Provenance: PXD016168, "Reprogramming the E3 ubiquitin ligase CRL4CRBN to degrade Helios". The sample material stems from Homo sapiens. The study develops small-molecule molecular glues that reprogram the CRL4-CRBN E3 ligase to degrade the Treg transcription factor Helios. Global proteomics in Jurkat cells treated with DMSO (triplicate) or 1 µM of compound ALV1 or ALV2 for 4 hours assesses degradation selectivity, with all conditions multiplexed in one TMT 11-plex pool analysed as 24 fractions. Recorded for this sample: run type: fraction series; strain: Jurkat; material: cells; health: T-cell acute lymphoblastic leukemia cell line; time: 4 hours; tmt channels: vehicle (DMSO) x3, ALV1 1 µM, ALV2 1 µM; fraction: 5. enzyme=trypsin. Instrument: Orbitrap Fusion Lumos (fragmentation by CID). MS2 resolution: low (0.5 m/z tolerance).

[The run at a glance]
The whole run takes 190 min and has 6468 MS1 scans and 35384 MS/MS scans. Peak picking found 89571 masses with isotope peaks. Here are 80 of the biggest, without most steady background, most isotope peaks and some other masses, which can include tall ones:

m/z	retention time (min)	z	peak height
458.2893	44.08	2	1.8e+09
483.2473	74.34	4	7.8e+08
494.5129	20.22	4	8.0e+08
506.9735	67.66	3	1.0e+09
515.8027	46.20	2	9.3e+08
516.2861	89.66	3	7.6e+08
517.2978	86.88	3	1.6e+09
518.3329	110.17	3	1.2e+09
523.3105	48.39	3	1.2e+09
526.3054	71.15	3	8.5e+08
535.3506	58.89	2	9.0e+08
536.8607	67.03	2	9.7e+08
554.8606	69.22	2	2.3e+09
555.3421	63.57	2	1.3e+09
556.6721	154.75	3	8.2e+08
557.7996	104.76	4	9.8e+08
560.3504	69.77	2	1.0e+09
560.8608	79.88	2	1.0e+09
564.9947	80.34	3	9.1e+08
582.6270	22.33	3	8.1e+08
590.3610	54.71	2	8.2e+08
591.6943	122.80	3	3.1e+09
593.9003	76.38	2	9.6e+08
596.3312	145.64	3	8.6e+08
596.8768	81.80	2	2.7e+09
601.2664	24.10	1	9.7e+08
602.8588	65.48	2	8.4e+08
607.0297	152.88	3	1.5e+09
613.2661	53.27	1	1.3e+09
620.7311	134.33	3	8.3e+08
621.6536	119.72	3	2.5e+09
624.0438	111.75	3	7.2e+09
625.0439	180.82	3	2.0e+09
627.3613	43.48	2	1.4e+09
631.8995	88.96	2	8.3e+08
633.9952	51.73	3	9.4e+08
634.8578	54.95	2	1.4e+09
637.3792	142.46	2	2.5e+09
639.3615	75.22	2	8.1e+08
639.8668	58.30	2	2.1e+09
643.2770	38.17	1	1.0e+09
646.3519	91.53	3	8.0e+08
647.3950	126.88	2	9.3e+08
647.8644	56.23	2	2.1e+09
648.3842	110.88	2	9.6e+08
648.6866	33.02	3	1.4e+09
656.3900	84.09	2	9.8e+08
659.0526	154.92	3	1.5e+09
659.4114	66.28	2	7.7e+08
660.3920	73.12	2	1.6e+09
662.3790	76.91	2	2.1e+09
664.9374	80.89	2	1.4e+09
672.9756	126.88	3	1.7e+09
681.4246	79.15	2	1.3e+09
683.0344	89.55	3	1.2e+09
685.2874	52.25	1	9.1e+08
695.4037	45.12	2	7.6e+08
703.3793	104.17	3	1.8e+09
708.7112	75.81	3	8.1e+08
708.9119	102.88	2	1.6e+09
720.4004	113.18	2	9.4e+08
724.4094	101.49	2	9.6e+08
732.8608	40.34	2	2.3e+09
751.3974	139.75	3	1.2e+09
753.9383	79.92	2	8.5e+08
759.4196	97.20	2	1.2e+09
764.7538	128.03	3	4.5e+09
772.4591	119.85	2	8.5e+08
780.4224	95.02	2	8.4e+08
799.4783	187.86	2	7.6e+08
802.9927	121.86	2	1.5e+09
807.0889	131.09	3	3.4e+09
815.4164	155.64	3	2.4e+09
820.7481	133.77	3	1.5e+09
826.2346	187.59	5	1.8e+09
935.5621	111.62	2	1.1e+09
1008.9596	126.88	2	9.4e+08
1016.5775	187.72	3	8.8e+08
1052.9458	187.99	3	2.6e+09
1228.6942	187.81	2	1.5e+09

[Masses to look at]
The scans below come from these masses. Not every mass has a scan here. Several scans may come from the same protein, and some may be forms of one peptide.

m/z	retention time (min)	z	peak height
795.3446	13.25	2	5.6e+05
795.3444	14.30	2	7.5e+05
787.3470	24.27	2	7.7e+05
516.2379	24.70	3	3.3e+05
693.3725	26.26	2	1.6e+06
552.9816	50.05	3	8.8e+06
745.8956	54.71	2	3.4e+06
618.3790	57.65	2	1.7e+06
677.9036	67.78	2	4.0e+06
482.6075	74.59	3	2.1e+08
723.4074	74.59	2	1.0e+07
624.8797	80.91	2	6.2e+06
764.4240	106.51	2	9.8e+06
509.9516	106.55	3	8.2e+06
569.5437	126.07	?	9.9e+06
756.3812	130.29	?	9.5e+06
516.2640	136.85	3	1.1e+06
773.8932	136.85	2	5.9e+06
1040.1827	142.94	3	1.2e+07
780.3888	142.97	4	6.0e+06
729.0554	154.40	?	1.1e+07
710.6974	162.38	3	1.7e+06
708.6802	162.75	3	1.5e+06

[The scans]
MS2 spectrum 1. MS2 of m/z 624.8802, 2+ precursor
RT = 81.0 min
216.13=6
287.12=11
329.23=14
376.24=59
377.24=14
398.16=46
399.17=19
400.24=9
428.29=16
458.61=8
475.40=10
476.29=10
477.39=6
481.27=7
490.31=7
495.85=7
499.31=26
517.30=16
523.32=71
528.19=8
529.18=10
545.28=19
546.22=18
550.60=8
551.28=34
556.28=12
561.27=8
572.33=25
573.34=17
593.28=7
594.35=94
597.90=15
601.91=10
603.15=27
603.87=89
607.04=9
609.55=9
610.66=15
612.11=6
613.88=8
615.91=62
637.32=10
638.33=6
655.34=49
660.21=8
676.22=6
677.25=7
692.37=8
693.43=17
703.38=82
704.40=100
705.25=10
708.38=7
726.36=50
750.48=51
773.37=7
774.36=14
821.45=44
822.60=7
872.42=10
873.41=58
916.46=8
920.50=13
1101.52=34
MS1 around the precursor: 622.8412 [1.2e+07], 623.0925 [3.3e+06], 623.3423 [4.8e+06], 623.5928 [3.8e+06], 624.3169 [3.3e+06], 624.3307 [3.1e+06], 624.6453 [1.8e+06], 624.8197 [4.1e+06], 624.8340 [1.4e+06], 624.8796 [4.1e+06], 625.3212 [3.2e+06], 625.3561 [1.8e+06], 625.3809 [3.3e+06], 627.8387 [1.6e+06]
Interpretation: [TMT6plex]-VFLSPTSLR 0.75; or none of these 0.25
Peaks accounted for:
216.13=6 (n/a)
287.12=11 (y5²⁺)
329.23=14 (b1)
376.24=59 (n/a)
377.24=14 (n/a)
398.16=46 (n/a)
399.17=19 (n/a)
400.24=9 (n/a)
428.29=16 (n/a)
458.61=8 (n/a)
475.40=10 (n/a)
476.29=10 (y4 or b2)
477.39=6 (n/a)
481.27=7 (n/a)
490.31=7 (n/a)
495.85=7 (n/a)
499.31=26 (n/a)
517.30=16 (n/a)
523.32=71 (n/a)
528.19=8 (n/a)
529.18=10 (n/a)
545.28=19 (n/a)
546.22=18 (n/a)
550.60=8 (n/a)
551.28=34 (n/a)
556.28=12 (y5-NH3)
561.27=8 (a3)
572.33=25 (n/a)
573.34=17 (n/a)
593.28=7 (n/a)
594.35=94 (n/a)
597.90=15 (n/a)
601.91=10 (n/a)
603.15=27 (n/a)
603.87=89 (n/a)
607.04=9 (n/a)
609.55=9 (n/a)
610.66=15 (n/a)
612.11=6 (n/a)
613.88=8 (n/a)
615.91=62 (prec-H2O²⁺)
637.32=10 (n/a)
638.33=6 (n/a)
655.34=49 (n/a)
660.21=8 (y6)
676.22=6 (b4)
677.25=7 (n/a)
692.37=8 (n/a)
693.43=17 (n/a)
703.38=82 (n/a)
704.40=100 (n/a)
705.25=10 (n/a)
708.38=7 (n/a)
726.36=50 (n/a)
750.48=51 (n/a)
773.37=7 (n/a)
774.36=14 (n/a)
821.45=44 (n/a)
822.60=7 (n/a)
872.42=10 (n/a)
873.41=58 (n/a)
916.46=8 (n/a)
920.50=13 (y8)
1101.52=34 (n/a)

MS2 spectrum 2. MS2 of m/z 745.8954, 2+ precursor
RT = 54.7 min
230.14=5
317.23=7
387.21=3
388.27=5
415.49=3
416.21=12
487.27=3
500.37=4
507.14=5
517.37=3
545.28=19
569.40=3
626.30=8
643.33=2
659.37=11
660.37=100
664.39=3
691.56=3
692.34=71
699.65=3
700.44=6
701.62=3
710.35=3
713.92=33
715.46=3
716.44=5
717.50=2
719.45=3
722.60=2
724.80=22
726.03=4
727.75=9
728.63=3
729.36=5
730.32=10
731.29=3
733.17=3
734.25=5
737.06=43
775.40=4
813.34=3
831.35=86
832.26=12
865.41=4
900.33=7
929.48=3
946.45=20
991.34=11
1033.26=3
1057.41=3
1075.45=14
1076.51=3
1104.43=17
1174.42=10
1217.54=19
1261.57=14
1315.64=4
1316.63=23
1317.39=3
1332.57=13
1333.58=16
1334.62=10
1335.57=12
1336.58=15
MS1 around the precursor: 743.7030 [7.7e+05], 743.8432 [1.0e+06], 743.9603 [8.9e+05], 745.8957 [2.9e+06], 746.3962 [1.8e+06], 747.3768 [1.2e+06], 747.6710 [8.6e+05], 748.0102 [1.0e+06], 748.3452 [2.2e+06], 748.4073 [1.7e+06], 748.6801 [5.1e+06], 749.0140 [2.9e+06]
Interpretation: [TMT6plex]-SVENGDC[Carbamidomethyl]LLVR 0.99
Peaks accounted for:
230.14=5 (n/a)
317.23=7 (b1)
387.21=3 (y3)
388.27=5 (n/a)
415.49=3 (n/a)
416.21=12 (b2)
487.27=3 (n/a)
500.37=4 (y4)
507.14=5 (n/a)
517.37=3 (a3)
545.28=19 (b3)
569.40=3 (n/a)
626.30=8 (n/a)
643.33=2 (y5-NH3)
659.37=11 (b4)
660.37=100 (y5)
664.39=3 (n/a)
691.56=3 (n/a)
692.34=71 (n/a)
699.65=3 (n/a)
700.44=6 (n/a)
701.62=3 (n/a)
710.35=3 (n/a)
713.92=33 (n/a)
715.46=3 (n/a)
716.44=5 (b5)
717.50=2 (b5 iso1)
719.45=3 (n/a)
722.60=2 (n/a)
724.80=22 (n/a)
726.03=4 (n/a)
727.75=9 (n/a)
728.63=3 (n/a)
729.36=5 (n/a)
730.32=10 (n/a)
731.29=3 (n/a)
733.17=3 (n/a)
734.25=5 (n/a)
737.06=43 (prec-H2O²⁺)
775.40=4 (y6)
813.34=3 (b6-H2O)
831.35=86 (b6)
832.26=12 (b6 iso1)
865.41=4 (n/a)
900.33=7 (n/a)
929.48=3 (y8-NH3)
946.45=20 (y8)
991.34=11 (b7)
1033.26=3 (n/a)
1057.41=3 (y9-H2O)
1075.45=14 (y9)
1076.51=3 (n/a)
1104.43=17 (b8)
1174.42=10 (y10)
1217.54=19 (b9)
1261.57=14 (n/a)
1315.64=4 (n/a)
1316.63=23 (b10)
1317.39=3 (n/a)
1332.57=13 (n/a)
1333.58=16 (n/a)
1334.62=10 (n/a)
1335.57=12 (n/a)
1336.58=15 (n/a)

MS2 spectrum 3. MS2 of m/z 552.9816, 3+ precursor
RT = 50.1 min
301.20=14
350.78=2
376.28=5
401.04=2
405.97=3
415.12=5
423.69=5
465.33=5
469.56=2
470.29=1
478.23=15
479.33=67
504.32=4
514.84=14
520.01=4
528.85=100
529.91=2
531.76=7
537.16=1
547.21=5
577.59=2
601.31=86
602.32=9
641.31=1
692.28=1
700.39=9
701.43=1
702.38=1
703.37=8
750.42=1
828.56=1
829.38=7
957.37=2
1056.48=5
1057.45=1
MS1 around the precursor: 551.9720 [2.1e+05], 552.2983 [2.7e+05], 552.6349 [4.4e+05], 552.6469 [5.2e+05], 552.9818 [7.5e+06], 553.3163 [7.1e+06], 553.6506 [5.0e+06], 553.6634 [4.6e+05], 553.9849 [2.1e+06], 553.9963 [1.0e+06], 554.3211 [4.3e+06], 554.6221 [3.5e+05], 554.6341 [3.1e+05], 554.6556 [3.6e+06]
Interpretation: [TMT6plex]-PMFSHQVPQK[TMT6plex] 0.99
Peaks accounted for:
301.20=14 (y3²⁺)
350.78=2 (y4²⁺)
376.28=5 (y1)
401.04=2 (n/a)
405.97=3 (n/a)
415.12=5 (b5²⁺)
423.69=5 (n/a)
465.33=5 (n/a)
469.56=2 (n/a)
470.29=1 (n/a)
478.23=15 (n/a)
479.33=67 (b6²⁺)
504.32=4 (y2)
514.84=14 (n/a)
520.01=4 (n/a)
528.85=100 (b7²⁺)
529.91=2 (n/a)
531.76=7 (n/a)
537.16=1 (n/a)
547.21=5 (prec-H2O³⁺)
577.59=2 (b8²⁺)
601.31=86 (y3)
602.32=9 (y3 iso1)
641.31=1 (n/a)
692.28=1 (b4)
700.39=9 (y4)
701.43=1 (y4 iso1)
702.38=1 (n/a)
703.37=8 (n/a)
750.42=1 (n/a)
828.56=1 (n/a)
829.38=7 (b5)
957.37=2 (b6)
1056.48=5 (b7)
1057.45=1 (b7 iso1)

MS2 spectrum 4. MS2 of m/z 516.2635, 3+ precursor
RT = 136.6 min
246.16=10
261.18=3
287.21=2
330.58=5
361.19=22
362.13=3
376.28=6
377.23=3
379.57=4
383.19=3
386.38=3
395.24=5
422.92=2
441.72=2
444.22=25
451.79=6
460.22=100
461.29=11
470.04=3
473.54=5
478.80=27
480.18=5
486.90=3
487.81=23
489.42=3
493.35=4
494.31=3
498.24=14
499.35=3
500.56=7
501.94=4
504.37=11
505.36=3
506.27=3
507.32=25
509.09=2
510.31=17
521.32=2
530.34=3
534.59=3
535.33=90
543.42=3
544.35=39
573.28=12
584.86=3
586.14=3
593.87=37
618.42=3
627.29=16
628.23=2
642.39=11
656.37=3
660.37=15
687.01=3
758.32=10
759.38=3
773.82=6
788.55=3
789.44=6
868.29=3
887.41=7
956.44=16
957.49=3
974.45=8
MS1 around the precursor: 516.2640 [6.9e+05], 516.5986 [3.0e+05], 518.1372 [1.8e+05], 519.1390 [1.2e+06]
Interpretation: [TMT6plex]-SYFMESLVDAR 0.99
Peaks accounted for:
246.16=10 (y2)
261.18=3 (n/a)
287.21=2 (y5²⁺)
330.58=5 (n/a)
361.19=22 (y3)
362.13=3 (y3 iso1)
376.28=6 (n/a)
377.23=3 (n/a)
379.57=4 (n/a)
383.19=3 (n/a)
386.38=3 (n/a)
395.24=5 (y7²⁺)
422.92=2 (n/a)
441.72=2 (n/a)
444.22=25 (b5²⁺)
451.79=6 (n/a)
460.22=100 (y4)
461.29=11 (y4 iso1)
470.04=3 (n/a)
473.54=5 (n/a)
478.80=27 (b6-H2O²⁺)
480.18=5 (b2)
486.90=3 (n/a)
487.81=23 (b6²⁺)
489.42=3 (n/a)
493.35=4 (n/a)
494.31=3 (n/a)
498.24=14 (n/a)
499.35=3 (n/a)
500.56=7 (n/a)
501.94=4 (n/a)
504.37=11 (n/a)
505.36=3 (n/a)
506.27=3 (n/a)
507.32=25 (n/a)
509.09=2 (n/a)
510.31=17 (prec-H2O³⁺)
521.32=2 (n/a)
530.34=3 (n/a)
534.59=3 (n/a)
535.33=90 (b7-H2O²⁺)
543.42=3 (n/a)
544.35=39 (b7²⁺)
573.28=12 (y5)
584.86=3 (n/a)
586.14=3 (n/a)
593.87=37 (b8²⁺)
618.42=3 (n/a)
627.29=16 (b3)
628.23=2 (b3 iso1)
642.39=11 (b9-H2O²⁺ or y6-H2O)
656.37=3 (n/a)
660.37=15 (y6)
687.01=3 (n/a)
758.32=10 (b4)
759.38=3 (b4 iso1)
773.82=6 (n/a)
788.55=3 (n/a)
789.44=6 (y7)
868.29=3 (n/a)
887.41=7 (b5)
956.44=16 (b6-H2O)
957.49=3 (b6-H2O iso1)
974.45=8 (b6)

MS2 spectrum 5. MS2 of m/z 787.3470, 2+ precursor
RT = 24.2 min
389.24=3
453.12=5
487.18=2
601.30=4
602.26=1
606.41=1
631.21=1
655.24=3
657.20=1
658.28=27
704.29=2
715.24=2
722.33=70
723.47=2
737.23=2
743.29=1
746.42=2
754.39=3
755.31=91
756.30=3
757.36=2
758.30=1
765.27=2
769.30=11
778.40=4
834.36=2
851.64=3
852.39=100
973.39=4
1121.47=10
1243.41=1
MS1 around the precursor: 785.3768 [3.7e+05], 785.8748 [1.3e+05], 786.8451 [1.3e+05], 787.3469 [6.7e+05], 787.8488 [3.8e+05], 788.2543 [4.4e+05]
Interpretation: [TMT6plex]-TTSSMDPGDM[Oxidation]MR 0.45; or [TMT6plex]-TTSSMDPGDMM[Oxidation]R 0.45
Same sequence; the site is what is uncertain.
Peaks accounted for under the best match:
389.24=3 (n/a)
453.12=5 (y3)
487.18=2 (n/a)
601.30=4 (n/a)
602.26=1 (n/a)
606.41=1 (n/a)
631.21=1 (n/a)
655.24=3 (n/a)
657.20=1 (n/a)
658.28=27 (n/a)
704.29=2 (n/a)
715.24=2 (n/a)
722.33=70 (y6)
723.47=2 (y6 iso1)
737.23=2 (n/a)
743.29=1 (n/a)
746.42=2 (n/a)
754.39=3 (n/a)
755.31=91 (n/a)
756.30=3 (n/a)
757.36=2 (n/a)
758.30=1 (n/a)
765.27=2 (n/a)
769.30=11 (n/a)
778.40=4 (prec-H2O²⁺)
834.36=2 (b6-H2O)
851.64=3 (n/a)
852.39=100 (b6)
973.39=4 (n/a)
1121.47=10 (b9)
1243.41=1 (n/a)

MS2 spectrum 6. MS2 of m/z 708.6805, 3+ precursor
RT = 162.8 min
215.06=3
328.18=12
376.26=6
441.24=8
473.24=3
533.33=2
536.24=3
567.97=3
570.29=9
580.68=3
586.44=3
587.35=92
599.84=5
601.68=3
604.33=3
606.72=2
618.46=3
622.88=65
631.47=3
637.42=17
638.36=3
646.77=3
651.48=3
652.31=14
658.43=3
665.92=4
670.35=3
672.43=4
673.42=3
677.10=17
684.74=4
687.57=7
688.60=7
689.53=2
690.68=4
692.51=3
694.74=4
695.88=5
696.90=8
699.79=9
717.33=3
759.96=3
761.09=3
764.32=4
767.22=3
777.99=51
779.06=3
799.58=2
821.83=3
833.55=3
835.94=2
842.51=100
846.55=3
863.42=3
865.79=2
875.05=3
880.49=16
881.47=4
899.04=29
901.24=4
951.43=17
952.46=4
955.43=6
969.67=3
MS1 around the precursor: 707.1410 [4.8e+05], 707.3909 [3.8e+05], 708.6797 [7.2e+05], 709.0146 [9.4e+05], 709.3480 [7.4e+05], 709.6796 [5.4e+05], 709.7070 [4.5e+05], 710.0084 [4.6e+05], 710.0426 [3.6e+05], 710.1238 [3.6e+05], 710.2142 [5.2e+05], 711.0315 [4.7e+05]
Interpretation: DVLIEFYAPWC[Carbamidomethyl]GHC[Carbamidomethyl]K[TMT6plex] 0.99
Peaks accounted for:
215.06=3 (b2)
328.18=12 (b3)
376.26=6 (y1)
441.24=8 (b4)
473.24=3 (n/a)
533.33=2 (n/a)
536.24=3 (y2)
567.97=3 (n/a)
570.29=9 (b5)
580.68=3 (n/a)
586.44=3 (n/a)
587.35=92 (y7²⁺)
599.84=5 (n/a)
601.68=3 (n/a)
604.33=3 (n/a)
606.72=2 (n/a)
618.46=3 (n/a)
622.88=65 (y8²⁺)
631.47=3 (n/a)
637.42=17 (y13³⁺)
638.36=3 (n/a)
646.77=3 (n/a)
651.48=3 (n/a)
652.31=14 (n/a)
658.43=3 (n/a)
665.92=4 (n/a)
670.35=3 (n/a)
672.43=4 (n/a)
673.42=3 (n/a)
677.10=17 (n/a)
684.74=4 (n/a)
687.57=7 (n/a)
688.60=7 (n/a)
689.53=2 (n/a)
690.68=4 (n/a)
692.51=3 (n/a)
694.74=4 (n/a)
695.88=5 (n/a)
696.90=8 (n/a)
699.79=9 (n/a)
717.33=3 (b6)
759.96=3 (n/a)
761.09=3 (n/a)
764.32=4 (n/a)
767.22=3 (n/a)
777.99=51 (y10²⁺)
779.06=3 (n/a)
799.58=2 (n/a)
821.83=3 (n/a)
833.55=3 (n/a)
835.94=2 (n/a)
842.51=100 (y11²⁺)
846.55=3 (n/a)
863.42=3 (n/a)
865.79=2 (n/a)
875.05=3 (n/a)
880.49=16 (b7)
881.47=4 (b7 iso1)
899.04=29 (y12²⁺)
901.24=4 (n/a)
951.43=17 (b8)
952.46=4 (b8 iso1)
955.43=6 (y13²⁺)
969.67=3 (n/a)

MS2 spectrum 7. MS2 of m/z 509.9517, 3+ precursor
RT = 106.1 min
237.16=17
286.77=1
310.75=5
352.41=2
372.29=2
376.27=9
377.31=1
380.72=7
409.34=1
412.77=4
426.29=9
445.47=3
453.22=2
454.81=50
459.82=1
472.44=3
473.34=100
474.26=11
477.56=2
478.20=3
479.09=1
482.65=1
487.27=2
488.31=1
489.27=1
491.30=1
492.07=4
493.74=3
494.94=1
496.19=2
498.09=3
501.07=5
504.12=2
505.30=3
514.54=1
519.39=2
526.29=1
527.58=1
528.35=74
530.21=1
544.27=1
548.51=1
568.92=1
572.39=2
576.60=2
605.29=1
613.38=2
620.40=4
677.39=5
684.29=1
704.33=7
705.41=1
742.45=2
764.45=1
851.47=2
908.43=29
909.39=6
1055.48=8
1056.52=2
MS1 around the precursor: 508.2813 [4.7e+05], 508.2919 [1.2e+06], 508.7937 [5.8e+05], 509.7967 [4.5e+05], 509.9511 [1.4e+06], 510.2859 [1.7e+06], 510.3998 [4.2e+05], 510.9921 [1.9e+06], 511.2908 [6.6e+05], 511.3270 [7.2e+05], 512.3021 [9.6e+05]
Interpretation: [TMT6plex]-AATAC[Carbamidomethyl]FGFPK[TMT6plex] 0.99
Peaks accounted for:
237.16=17 (y2²⁺ or b3²⁺)
286.77=1 (n/a)
310.75=5 (y3²⁺)
352.41=2 (n/a)
372.29=2 (n/a)
376.27=9 (y1)
377.31=1 (y1 iso1)
380.72=7 (n/a)
409.34=1 (n/a)
412.77=4 (y5²⁺)
426.29=9 (b6²⁺)
445.47=3 (n/a)
453.22=2 (n/a)
454.81=50 (b7²⁺)
459.82=1 (n/a)
472.44=3 (n/a)
473.34=100 (y2)
474.26=11 (y2 iso1)
477.56=2 (n/a)
478.20=3 (n/a)
479.09=1 (n/a)
482.65=1 (n/a)
487.27=2 (n/a)
488.31=1 (n/a)
489.27=1 (n/a)
491.30=1 (n/a)
492.07=4 (n/a)
493.74=3 (n/a)
494.94=1 (n/a)
496.19=2 (n/a)
498.09=3 (n/a)
501.07=5 (n/a)
504.12=2 (n/a)
505.30=3 (n/a)
514.54=1 (n/a)
519.39=2 (n/a)
526.29=1 (n/a)
527.58=1 (n/a)
528.35=74 (b8²⁺ or y7²⁺)
530.21=1 (n/a)
544.27=1 (n/a)
548.51=1 (n/a)
568.92=1 (n/a)
572.39=2 (n/a)
576.60=2 (n/a)
605.29=1 (n/a)
613.38=2 (n/a)
620.40=4 (y3)
677.39=5 (y4)
684.29=1 (n/a)
704.33=7 (b5)
705.41=1 (b5 iso1)
742.45=2 (n/a)
764.45=1 (n/a)
851.47=2 (b6)
908.43=29 (b7)
909.39=6 (b7 iso1)
1055.48=8 (n/a)
1056.52=2 (n/a)

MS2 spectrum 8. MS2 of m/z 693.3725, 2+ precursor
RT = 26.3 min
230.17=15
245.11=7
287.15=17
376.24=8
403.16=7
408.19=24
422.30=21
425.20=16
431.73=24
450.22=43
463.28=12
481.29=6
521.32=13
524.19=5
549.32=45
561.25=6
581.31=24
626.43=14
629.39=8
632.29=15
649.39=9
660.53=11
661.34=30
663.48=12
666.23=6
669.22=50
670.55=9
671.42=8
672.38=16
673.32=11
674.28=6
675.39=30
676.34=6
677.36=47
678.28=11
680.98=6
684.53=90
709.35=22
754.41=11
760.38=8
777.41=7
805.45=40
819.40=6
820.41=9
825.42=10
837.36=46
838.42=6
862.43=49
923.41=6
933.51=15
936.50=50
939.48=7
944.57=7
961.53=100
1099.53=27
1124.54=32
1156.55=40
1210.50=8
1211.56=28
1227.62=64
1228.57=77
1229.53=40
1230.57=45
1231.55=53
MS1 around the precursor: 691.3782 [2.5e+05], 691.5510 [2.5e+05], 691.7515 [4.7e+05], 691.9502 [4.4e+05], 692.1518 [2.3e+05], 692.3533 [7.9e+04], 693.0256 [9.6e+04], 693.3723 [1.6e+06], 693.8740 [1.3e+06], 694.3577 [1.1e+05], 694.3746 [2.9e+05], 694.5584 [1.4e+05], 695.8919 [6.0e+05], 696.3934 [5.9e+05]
Interpretation: [TMT6plex]-GYVQQGVYSR 0.99
Peaks accounted for:
230.17=15 (n/a)
245.11=7 (y2-NH3)
287.15=17 (b1)
376.24=8 (n/a)
403.16=7 (n/a)
408.19=24 (y3-NH3)
422.30=21 (a2)
425.20=16 (y3)
431.73=24 (n/a)
450.22=43 (b2)
463.28=12 (n/a)
481.29=6 (n/a)
521.32=13 (a3)
524.19=5 (y4)
549.32=45 (b3)
561.25=6 (n/a)
581.31=24 (y5)
626.43=14 (n/a)
629.39=8 (n/a)
632.29=15 (n/a)
649.39=9 (a4)
660.53=11 (n/a)
661.34=30 (n/a)
663.48=12 (n/a)
666.23=6 (n/a)
669.22=50 (n/a)
670.55=9 (n/a)
671.42=8 (n/a)
672.38=16 (n/a)
673.32=11 (n/a)
674.28=6 (n/a)
675.39=30 (n/a)
676.34=6 (n/a)
677.36=47 (b4)
678.28=11 (b4 iso1)
680.98=6 (n/a)
684.53=90 (prec-H2O²⁺)
709.35=22 (y6)
754.41=11 (n/a)
760.38=8 (n/a)
777.41=7 (a5)
805.45=40 (b5)
819.40=6 (y7-H2O)
820.41=9 (y7-NH3)
825.42=10 (n/a)
837.36=46 (y7)
838.42=6 (y7 iso1)
862.43=49 (b6)
923.41=6 (n/a)
933.51=15 (a7)
936.50=50 (y8)
939.48=7 (n/a)
944.57=7 (b7-NH3)
961.53=100 (b7)
1099.53=27 (y9)
1124.54=32 (b8)
1156.55=40 (n/a)
1210.50=8 (n/a)
1211.56=28 (b9)
1227.62=64 (n/a)
1228.57=77 (n/a)
1229.53=40 (n/a)
1230.57=45 (n/a)
1231.55=53 (n/a)

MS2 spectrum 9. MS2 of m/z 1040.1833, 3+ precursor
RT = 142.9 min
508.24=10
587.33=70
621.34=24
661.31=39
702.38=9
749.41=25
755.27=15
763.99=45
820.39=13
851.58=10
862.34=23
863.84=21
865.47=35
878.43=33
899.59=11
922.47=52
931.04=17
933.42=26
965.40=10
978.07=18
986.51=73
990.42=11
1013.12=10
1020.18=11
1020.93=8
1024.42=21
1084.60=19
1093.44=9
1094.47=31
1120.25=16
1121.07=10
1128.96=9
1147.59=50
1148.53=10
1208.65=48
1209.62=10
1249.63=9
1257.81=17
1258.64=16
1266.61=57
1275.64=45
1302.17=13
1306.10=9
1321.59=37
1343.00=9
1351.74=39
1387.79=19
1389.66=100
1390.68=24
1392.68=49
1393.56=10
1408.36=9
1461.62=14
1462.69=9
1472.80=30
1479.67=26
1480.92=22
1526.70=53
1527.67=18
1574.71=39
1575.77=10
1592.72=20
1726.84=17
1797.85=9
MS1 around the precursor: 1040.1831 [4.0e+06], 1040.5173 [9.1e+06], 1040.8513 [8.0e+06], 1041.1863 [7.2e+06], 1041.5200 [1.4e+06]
Interpretation: [TMT6plex]-DYIQESENIASLHNQITAC[Carbamidomethyl]DAVLER 0.99
Peaks accounted for:
508.24=10 (b2)
587.33=70 (y5)
621.34=24 (b3)
661.31=39 (b9²⁺)
702.38=9 (y6)
749.41=25 (b4)
755.27=15 (n/a)
763.99=45 (y13²⁺)
820.39=13 (y14²⁺)
851.58=10 (n/a)
862.34=23 (y7)
863.84=21 (y15²⁺)
865.47=35 (b13²⁺)
878.43=33 (b5)
899.59=11 (y16²⁺)
922.47=52 (b14²⁺)
931.04=17 (n/a)
933.42=26 (y8)
965.40=10 (b6)
978.07=18 (n/a)
986.51=73 (b15²⁺)
990.42=11 (n/a)
1013.12=10 (y18²⁺)
1020.18=11 (n/a)
1020.93=8 (n/a)
1024.42=21 (n/a)
1084.60=19 (b17-H2O²⁺)
1093.44=9 (b17²⁺)
1094.47=31 (b7)
1120.25=16 (b18-H2O²⁺)
1121.07=10 (n/a)
1128.96=9 (b18²⁺)
1147.59=50 (y10)
1148.53=10 (y10 iso1)
1208.65=48 (b8)
1209.62=10 (b8 iso1)
1249.63=9 (y22²⁺)
1257.81=17 (b20-H2O²⁺)
1258.64=16 (n/a)
1266.61=57 (b20²⁺)
1275.64=45 (y11)
1302.17=13 (b21²⁺)
1306.10=9 (y23²⁺)
1321.59=37 (b9)
1343.00=9 (n/a)
1351.74=39 (b22²⁺)
1387.79=19 (y24²⁺)
1389.66=100 (y12)
1390.68=24 (y12 iso1)
1392.68=49 (b10)
1393.56=10 (b10 iso1)
1408.36=9 (b23²⁺)
1461.62=14 (b11-H2O)
1462.69=9 (n/a)
1472.80=30 (b24²⁺)
1479.67=26 (b11)
1480.92=22 (n/a)
1526.70=53 (y13)
1527.67=18 (y13 iso1)
1574.71=39 (n/a)
1575.77=10 (n/a)
1592.72=20 (b12)
1726.84=17 (y15)
1797.85=9 (y16)

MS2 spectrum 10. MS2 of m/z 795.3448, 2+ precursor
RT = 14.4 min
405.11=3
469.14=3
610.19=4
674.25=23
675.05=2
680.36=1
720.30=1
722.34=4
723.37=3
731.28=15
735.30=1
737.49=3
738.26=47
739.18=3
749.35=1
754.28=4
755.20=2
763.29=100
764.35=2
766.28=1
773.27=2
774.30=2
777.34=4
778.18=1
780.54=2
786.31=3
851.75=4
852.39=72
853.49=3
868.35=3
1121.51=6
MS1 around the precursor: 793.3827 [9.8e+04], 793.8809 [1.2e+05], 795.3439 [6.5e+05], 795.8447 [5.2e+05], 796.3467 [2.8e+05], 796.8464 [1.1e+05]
Interpretation: [TMT6plex]-TTSSMDPGDM[Oxidation]M[Oxidation]R 0.90
Peaks accounted for:
405.11=3 (n/a)
469.14=3 (y3)
610.19=4 (n/a)
674.25=23 (n/a)
675.05=2 (n/a)
680.36=1 (n/a)
720.30=1 (n/a)
722.34=4 (n/a)
723.37=3 (n/a)
731.28=15 (n/a)
735.30=1 (n/a)
737.49=3 (b5)
738.26=47 (y6)
739.18=3 (y6 iso1)
749.35=1 (n/a)
754.28=4 (n/a)
755.20=2 (n/a)
763.29=100 (n/a)
764.35=2 (n/a)
766.28=1 (n/a)
773.27=2 (n/a)
774.30=2 (n/a)
777.34=4 (n/a)
778.18=1 (n/a)
780.54=2 (n/a)
786.31=3 (prec-H2O²⁺)
851.75=4 (n/a)
852.39=72 (b6)
853.49=3 (b6 iso1)
868.35=3 (n/a)
1121.51=6 (b9)

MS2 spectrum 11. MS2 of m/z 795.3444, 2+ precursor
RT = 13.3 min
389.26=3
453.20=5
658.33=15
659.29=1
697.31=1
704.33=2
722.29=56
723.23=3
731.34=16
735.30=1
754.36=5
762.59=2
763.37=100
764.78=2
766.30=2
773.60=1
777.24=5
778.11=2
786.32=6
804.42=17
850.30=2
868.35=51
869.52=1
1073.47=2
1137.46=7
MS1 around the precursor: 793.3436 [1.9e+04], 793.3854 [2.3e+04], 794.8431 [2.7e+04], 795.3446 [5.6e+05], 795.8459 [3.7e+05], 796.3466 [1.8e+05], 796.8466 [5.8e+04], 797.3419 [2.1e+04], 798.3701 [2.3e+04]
Interpretation: [TMT6plex]-TTSSM[Oxidation]DPGDM[Oxidation]MR 0.30; or [TMT6plex]-TTSSM[Oxidation]DPGDMM[Oxidation]R 0.30; or none of these 0.40
Same sequence; the site is what is uncertain.
Peaks accounted for under the best match:
389.26=3 (n/a)
453.20=5 (y3)
658.33=15 (n/a)
659.29=1 (n/a)
697.31=1 (n/a)
704.33=2 (n/a)
722.29=56 (y6)
723.23=3 (y6 iso1)
731.34=16 (n/a)
735.30=1 (n/a)
754.36=5 (n/a)
762.59=2 (n/a)
763.37=100 (n/a)
764.78=2 (n/a)
766.30=2 (n/a)
773.60=1 (n/a)
777.24=5 (n/a)
778.11=2 (n/a)
786.32=6 (prec-H2O²⁺)
804.42=17 (n/a)
850.30=2 (n/a)
868.35=51 (b6)
869.52=1 (b6 iso1)
1073.47=2 (n/a)
1137.46=7 (b9)

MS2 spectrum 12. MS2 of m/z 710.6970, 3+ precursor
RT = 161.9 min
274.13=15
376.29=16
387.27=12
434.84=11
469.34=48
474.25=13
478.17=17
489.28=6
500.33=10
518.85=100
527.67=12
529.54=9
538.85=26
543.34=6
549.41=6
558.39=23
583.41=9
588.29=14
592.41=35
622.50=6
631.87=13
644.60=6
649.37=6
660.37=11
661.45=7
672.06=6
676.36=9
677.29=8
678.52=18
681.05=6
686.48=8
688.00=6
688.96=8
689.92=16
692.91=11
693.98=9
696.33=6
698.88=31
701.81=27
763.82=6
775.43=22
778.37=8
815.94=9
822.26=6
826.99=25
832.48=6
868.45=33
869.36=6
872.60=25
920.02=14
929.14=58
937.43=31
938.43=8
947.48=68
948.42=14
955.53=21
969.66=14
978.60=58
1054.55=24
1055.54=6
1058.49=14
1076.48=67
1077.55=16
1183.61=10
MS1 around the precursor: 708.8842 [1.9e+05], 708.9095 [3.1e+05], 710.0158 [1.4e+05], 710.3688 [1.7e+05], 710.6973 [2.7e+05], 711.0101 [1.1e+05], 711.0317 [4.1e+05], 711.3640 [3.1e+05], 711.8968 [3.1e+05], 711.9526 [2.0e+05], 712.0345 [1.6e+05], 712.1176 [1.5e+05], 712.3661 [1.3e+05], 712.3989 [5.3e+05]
Interpretation: [TMT6plex]-SLQFYSVEN[Deamidated]GDC[Carbamidomethyl]LLVR 0.40; or none of these 0.60
Peaks accounted for:
274.13=15 (y2)
376.29=16 (n/a)
387.27=12 (y3)
434.84=11 (n/a)
469.34=48 (n/a)
474.25=13 (y8²⁺)
478.17=17 (n/a)
489.28=6 (n/a)
500.33=10 (y4)
518.85=100 (n/a)
527.67=12 (n/a)
529.54=9 (n/a)
538.85=26 (y9²⁺)
543.34=6 (n/a)
549.41=6 (n/a)
558.39=23 (b3)
583.41=9 (b8-H2O²⁺)
588.29=14 (y10²⁺)
592.41=35 (b8²⁺)
622.50=6 (n/a)
631.87=13 (y11²⁺)
644.60=6 (n/a)
649.37=6 (n/a)
660.37=11 (y5)
661.45=7 (n/a)
672.06=6 (n/a)
676.36=9 (n/a)
677.29=8 (n/a)
678.52=18 (b10²⁺)
681.05=6 (n/a)
686.48=8 (n/a)
688.00=6 (n/a)
688.96=8 (n/a)
689.92=16 (n/a)
692.91=11 (n/a)
693.98=9 (n/a)
696.33=6 (n/a)
698.88=31 (n/a)
701.81=27 (n/a)
763.82=6 (n/a)
775.43=22 (y6)
778.37=8 (n/a)
815.94=9 (b12²⁺)
822.26=6 (n/a)
826.99=25 (n/a)
832.48=6 (y7)
868.45=33 (b5)
869.36=6 (b5 iso1)
872.60=25 (b13²⁺)
920.02=14 (b14-H2O²⁺)
929.14=58 (b14²⁺)
937.43=31 (b6-H2O)
938.43=8 (n/a)
947.48=68 (y8)
948.42=14 (y8 iso1)
955.53=21 (b6)
969.66=14 (b15-H2O²⁺)
978.60=58 (b15²⁺)
1054.55=24 (b7)
1055.54=6 (b7 iso1)
1058.49=14 (y9-H2O)
1076.48=67 (y9)
1077.55=16 (y9 iso1)
1183.61=10 (b8)

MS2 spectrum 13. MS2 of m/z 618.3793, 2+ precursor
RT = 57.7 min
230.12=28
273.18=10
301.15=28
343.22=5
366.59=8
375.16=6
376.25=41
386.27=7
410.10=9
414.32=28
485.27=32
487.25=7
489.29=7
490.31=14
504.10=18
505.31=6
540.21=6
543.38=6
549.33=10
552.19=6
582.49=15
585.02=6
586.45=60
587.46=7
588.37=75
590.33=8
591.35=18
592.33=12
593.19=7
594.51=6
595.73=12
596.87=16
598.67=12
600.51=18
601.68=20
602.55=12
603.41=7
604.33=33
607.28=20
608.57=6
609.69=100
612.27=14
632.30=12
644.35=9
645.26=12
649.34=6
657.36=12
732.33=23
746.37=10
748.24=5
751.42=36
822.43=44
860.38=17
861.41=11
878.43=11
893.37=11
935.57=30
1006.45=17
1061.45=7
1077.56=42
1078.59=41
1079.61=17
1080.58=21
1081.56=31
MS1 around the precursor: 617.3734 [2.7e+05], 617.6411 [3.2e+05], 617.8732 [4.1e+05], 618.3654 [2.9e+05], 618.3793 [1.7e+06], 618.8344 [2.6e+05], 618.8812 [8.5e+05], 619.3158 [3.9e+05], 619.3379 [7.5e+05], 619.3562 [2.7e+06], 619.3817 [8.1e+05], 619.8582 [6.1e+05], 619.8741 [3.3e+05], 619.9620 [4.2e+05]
Interpretation: [TMT6plex]-ALAFNNK[TMT6plex] 0.99
Peaks accounted for:
230.12=28 (n/a)
273.18=10 (a1)
301.15=28 (b1)
343.22=5 (n/a)
366.59=8 (n/a)
375.16=6 (n/a)
376.25=41 (y1)
386.27=7 (a2)
410.10=9 (n/a)
414.32=28 (b2)
485.27=32 (b3)
487.25=7 (n/a)
489.29=7 (n/a)
490.31=14 (y2)
504.10=18 (n/a)
505.31=6 (n/a)
540.21=6 (n/a)
543.38=6 (n/a)
549.33=10 (n/a)
552.19=6 (n/a)
582.49=15 (n/a)
585.02=6 (n/a)
586.45=60 (n/a)
587.46=7 (n/a)
588.37=75 (n/a)
590.33=8 (n/a)
591.35=18 (n/a)
592.33=12 (n/a)
593.19=7 (n/a)
594.51=6 (n/a)
595.73=12 (n/a)
596.87=16 (n/a)
598.67=12 (n/a)
600.51=18 (n/a)
601.68=20 (n/a)
602.55=12 (n/a)
603.41=7 (n/a)
604.33=33 (y3)
607.28=20 (n/a)
608.57=6 (n/a)
609.69=100 (prec-H2O²⁺)
612.27=14 (n/a)
632.30=12 (b4)
644.35=9 (n/a)
645.26=12 (n/a)
649.34=6 (n/a)
657.36=12 (n/a)
732.33=23 (n/a)
746.37=10 (b5)
748.24=5 (n/a)
751.42=36 (y4)
822.43=44 (y5)
860.38=17 (b6)
861.41=11 (b6 iso1)
878.43=11 (n/a)
893.37=11 (n/a)
935.57=30 (y6)
1006.45=17 (n/a)
1061.45=7 (n/a)
1077.56=42 (n/a)
1078.59=41 (n/a)
1079.61=17 (n/a)
1080.58=21 (n/a)
1081.56=31 (n/a)

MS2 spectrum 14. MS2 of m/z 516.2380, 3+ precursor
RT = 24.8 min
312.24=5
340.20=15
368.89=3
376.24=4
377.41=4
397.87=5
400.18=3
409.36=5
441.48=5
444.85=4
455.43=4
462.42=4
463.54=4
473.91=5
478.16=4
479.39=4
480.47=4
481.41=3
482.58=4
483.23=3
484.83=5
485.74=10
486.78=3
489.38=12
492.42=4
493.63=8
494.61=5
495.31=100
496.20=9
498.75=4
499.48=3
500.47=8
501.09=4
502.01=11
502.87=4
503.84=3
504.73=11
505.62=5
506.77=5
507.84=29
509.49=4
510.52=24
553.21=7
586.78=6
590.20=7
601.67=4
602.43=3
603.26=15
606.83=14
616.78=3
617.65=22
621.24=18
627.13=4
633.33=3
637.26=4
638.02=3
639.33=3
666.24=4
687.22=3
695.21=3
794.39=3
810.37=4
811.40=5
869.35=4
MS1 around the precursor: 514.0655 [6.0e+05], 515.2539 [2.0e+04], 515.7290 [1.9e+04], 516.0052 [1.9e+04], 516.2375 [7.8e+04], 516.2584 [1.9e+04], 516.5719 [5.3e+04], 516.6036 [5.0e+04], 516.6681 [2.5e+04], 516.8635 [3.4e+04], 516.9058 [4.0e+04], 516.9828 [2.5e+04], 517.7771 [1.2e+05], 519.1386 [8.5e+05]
Interpretation: [TMT6plex]-YC[Carbamidomethyl]LSGM[Oxidation]YDHR 0.70; or none of these 0.30
Peaks accounted for:
312.24=5 (y2)
340.20=15 (n/a)
368.89=3 (n/a)
376.24=4 (n/a)
377.41=4 (n/a)
397.87=5 (n/a)
400.18=3 (n/a)
409.36=5 (n/a)
441.48=5 (n/a)
444.85=4 (n/a)
455.43=4 (n/a)
462.42=4 (n/a)
463.54=4 (n/a)
473.91=5 (n/a)
478.16=4 (n/a)
479.39=4 (n/a)
480.47=4 (n/a)
481.41=3 (n/a)
482.58=4 (n/a)
483.23=3 (n/a)
484.83=5 (n/a)
485.74=10 (n/a)
486.78=3 (n/a)
489.38=12 (n/a)
492.42=4 (n/a)
493.63=8 (n/a)
494.61=5 (n/a)
495.31=100 (n/a)
496.20=9 (n/a)
498.75=4 (n/a)
499.48=3 (n/a)
500.47=8 (n/a)
501.09=4 (n/a)
502.01=11 (n/a)
502.87=4 (n/a)
503.84=3 (n/a)
504.73=11 (n/a)
505.62=5 (n/a)
506.77=5 (n/a)
507.84=29 (n/a)
509.49=4 (n/a)
510.52=24 (prec-H2O³⁺)
553.21=7 (b2)
586.78=6 (n/a)
590.20=7 (y4)
601.67=4 (n/a)
602.43=3 (n/a)
603.26=15 (n/a)
606.83=14 (n/a)
616.78=3 (n/a)
617.65=22 (n/a)
621.24=18 (n/a)
627.13=4 (n/a)
633.33=3 (n/a)
637.26=4 (n/a)
638.02=3 (n/a)
639.33=3 (n/a)
666.24=4 (n/a)
687.22=3 (n/a)
695.21=3 (n/a)
794.39=3 (y6)
810.37=4 (b5)
811.40=5 (n/a)
869.35=4 (n/a)

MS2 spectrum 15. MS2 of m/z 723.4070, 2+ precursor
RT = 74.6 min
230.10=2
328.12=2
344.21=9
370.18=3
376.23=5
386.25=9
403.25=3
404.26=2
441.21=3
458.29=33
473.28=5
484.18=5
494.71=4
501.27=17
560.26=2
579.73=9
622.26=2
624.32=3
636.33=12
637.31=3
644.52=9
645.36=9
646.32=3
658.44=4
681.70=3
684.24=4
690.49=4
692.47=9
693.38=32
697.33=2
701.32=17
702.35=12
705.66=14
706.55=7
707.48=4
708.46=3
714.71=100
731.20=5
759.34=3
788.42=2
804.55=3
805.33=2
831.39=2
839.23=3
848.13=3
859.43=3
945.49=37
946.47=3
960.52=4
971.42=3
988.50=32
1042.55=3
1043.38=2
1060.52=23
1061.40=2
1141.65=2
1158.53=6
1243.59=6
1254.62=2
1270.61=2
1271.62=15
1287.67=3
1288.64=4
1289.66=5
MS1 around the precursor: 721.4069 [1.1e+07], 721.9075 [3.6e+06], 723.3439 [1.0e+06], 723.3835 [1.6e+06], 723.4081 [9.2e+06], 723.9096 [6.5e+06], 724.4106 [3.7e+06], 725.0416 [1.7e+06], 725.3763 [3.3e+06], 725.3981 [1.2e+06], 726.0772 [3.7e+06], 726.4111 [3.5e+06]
Interpretation: [TMT6plex]-RDWTAELGIR 0.99
Peaks accounted for:
230.10=2 (n/a)
328.12=2 (y3-NH3)
344.21=9 (n/a)
370.18=3 (n/a)
376.23=5 (n/a)
386.25=9 (b1)
403.25=3 (n/a)
404.26=2 (n/a)
441.21=3 (y4-NH3)
458.29=33 (y4)
473.28=5 (n/a)
484.18=5 (b2-NH3)
494.71=4 (n/a)
501.27=17 (b2)
560.26=2 (n/a)
579.73=9 (b8²⁺)
622.26=2 (n/a)
624.32=3 (n/a)
636.33=12 (b9²⁺)
637.31=3 (n/a)
644.52=9 (n/a)
645.36=9 (n/a)
646.32=3 (n/a)
658.44=4 (y6)
681.70=3 (n/a)
684.24=4 (n/a)
690.49=4 (n/a)
692.47=9 (n/a)
693.38=32 (n/a)
697.33=2 (n/a)
701.32=17 (n/a)
702.35=12 (n/a)
705.66=14 (n/a)
706.55=7 (n/a)
707.48=4 (n/a)
708.46=3 (n/a)
714.71=100 (prec-H2O²⁺)
731.20=5 (n/a)
759.34=3 (y7)
788.42=2 (b4)
804.55=3 (n/a)
805.33=2 (n/a)
831.39=2 (n/a)
839.23=3 (n/a)
848.13=3 (n/a)
859.43=3 (b5)
945.49=37 (y8)
946.47=3 (y8 iso1)
960.52=4 (a6)
971.42=3 (b6-NH3)
988.50=32 (b6)
1042.55=3 (y9-H2O)
1043.38=2 (n/a)
1060.52=23 (y9)
1061.40=2 (y9 iso1)
1141.65=2 (b8-NH3)
1158.53=6 (b8)
1243.59=6 (n/a)
1254.62=2 (b9-NH3)
1270.61=2 (n/a)
1271.62=15 (b9)
1287.67=3 (n/a)
1288.64=4 (n/a)
1289.66=5 (n/a)

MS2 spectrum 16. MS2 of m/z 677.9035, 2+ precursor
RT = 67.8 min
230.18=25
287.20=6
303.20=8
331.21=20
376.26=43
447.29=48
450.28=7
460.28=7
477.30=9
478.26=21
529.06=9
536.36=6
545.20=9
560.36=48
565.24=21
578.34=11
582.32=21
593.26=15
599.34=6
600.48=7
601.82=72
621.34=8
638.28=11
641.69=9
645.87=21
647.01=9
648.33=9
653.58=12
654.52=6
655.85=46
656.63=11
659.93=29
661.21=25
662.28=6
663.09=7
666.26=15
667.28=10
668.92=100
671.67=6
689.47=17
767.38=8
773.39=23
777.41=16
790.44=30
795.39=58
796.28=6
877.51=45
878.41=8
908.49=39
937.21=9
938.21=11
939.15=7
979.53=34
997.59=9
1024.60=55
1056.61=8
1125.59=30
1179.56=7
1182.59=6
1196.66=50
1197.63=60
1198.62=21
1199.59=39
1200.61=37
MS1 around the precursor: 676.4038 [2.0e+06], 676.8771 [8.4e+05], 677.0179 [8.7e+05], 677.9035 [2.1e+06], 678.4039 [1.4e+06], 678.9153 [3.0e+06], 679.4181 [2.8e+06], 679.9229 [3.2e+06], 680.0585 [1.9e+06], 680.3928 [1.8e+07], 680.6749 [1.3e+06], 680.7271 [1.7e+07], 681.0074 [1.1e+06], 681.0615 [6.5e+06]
Interpretation: [TMT6plex]-TFSTEIAK[TMT6plex] 0.99
Peaks accounted for:
230.18=25 (n/a)
287.20=6 (n/a)
303.20=8 (a1)
331.21=20 (b1)
376.26=43 (y1)
447.29=48 (y2)
450.28=7 (a2)
460.28=7 (b2-H2O)
477.30=9 (n/a)
478.26=21 (b2)
529.06=9 (n/a)
536.36=6 (n/a)
545.20=9 (n/a)
560.36=48 (y3)
565.24=21 (b3)
578.34=11 (n/a)
582.32=21 (n/a)
593.26=15 (n/a)
599.34=6 (n/a)
600.48=7 (n/a)
601.82=72 (n/a)
621.34=8 (n/a)
638.28=11 (n/a)
641.69=9 (n/a)
645.87=21 (n/a)
647.01=9 (n/a)
648.33=9 (b4-H2O)
653.58=12 (n/a)
654.52=6 (n/a)
655.85=46 (n/a)
656.63=11 (n/a)
659.93=29 (n/a)
661.21=25 (n/a)
662.28=6 (n/a)
663.09=7 (n/a)
666.26=15 (b4)
667.28=10 (n/a)
668.92=100 (prec-H2O²⁺)
671.67=6 (n/a)
689.47=17 (y4)
767.38=8 (a5)
773.39=23 (n/a)
777.41=16 (b5-H2O)
790.44=30 (y5)
795.39=58 (b5)
796.28=6 (b5 iso1)
877.51=45 (y6)
878.41=8 (y6 iso1)
908.49=39 (b6)
937.21=9 (n/a)
938.21=11 (n/a)
939.15=7 (n/a)
979.53=34 (b7)
997.59=9 (n/a)
1024.60=55 (y7)
1056.61=8 (n/a)
1125.59=30 (n/a)
1179.56=7 (n/a)
1182.59=6 (n/a)
1196.66=50 (n/a)
1197.63=60 (n/a)
1198.62=21 (n/a)
1199.59=39 (n/a)
1200.61=37 (n/a)

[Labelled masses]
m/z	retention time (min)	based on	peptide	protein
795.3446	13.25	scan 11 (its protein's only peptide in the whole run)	[TMT6plex]-TTSSM[Oxidation]DPGDM[Oxidation]MR (only a guess)	MARK3, if the peptide is right (rests on one peptide)
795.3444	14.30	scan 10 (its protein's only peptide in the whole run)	[TMT6plex]-TTSSMDPGDM[Oxidation]M[Oxidation]R	MARK3 (rests on one peptide)
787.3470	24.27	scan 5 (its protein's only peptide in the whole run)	[TMT6plex]-TTSSMDPGDM[Oxidation]MR (site uncertain)	MARK3 (rests on one peptide)
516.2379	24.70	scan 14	[TMT6plex]-YC[Carbamidomethyl]LSGM[Oxidation]YDHR (uncertain)	HNRNPF, if the peptide is right
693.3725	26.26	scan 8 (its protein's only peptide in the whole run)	[TMT6plex]-GYVQQGVYSR	ZMIZ2 (rests on one peptide)
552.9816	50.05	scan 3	[TMT6plex]-PMFSHQVPQK[TMT6plex]	FAM120C
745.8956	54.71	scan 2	[TMT6plex]-SVENGDC[Carbamidomethyl]LLVR	TBCE
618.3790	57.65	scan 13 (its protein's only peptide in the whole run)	[TMT6plex]-ALAFNNK[TMT6plex]	DCAF12 (rests on one peptide)
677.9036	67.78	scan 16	[TMT6plex]-TFSTEIAK[TMT6plex]	PDIA4
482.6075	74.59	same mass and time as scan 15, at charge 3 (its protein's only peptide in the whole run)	[TMT6plex]-RDWTAELGIR	UBE2S (rests on one peptide)
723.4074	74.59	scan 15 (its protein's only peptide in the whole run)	[TMT6plex]-RDWTAELGIR	UBE2S (rests on one peptide)
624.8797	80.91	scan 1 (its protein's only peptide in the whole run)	[TMT6plex]-VFLSPTSLR (uncertain)	RET, if the peptide is right (rests on one peptide)
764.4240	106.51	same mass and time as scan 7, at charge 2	[TMT6plex]-AATAC[Carbamidomethyl]FGFPK[TMT6plex]	TRMT6
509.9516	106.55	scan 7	[TMT6plex]-AATAC[Carbamidomethyl]FGFPK[TMT6plex]	TRMT6
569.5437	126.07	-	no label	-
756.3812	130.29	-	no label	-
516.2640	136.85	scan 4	[TMT6plex]-SYFMESLVDAR	PPFIA3
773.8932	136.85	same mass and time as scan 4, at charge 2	[TMT6plex]-SYFMESLVDAR	PPFIA3
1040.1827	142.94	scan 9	[TMT6plex]-DYIQESENIASLHNQITAC[Carbamidomethyl]DAVLER	VPS52
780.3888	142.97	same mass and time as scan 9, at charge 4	[TMT6plex]-DYIQESENIASLHNQITAC[Carbamidomethyl]DAVLER	VPS52
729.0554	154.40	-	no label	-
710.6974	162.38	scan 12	[TMT6plex]-SLQFYSVEN[Deamidated]GDC[Carbamidomethyl]LLVR (only a guess)	TBCE, if the peptide is right
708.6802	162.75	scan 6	DVLIEFYAPWC[Carbamidomethyl]GHC[Carbamidomethyl]K[TMT6plex]	PDIA4 (or a close relative)

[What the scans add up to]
- Scans 6 and 16: 2 peptides of Protein disulfide-isomerase A4 (PDIA4, P13667). These scans cover residues 339-346 and 545-559 of its 645 residues. 1 of the peptides could also come from a close relative.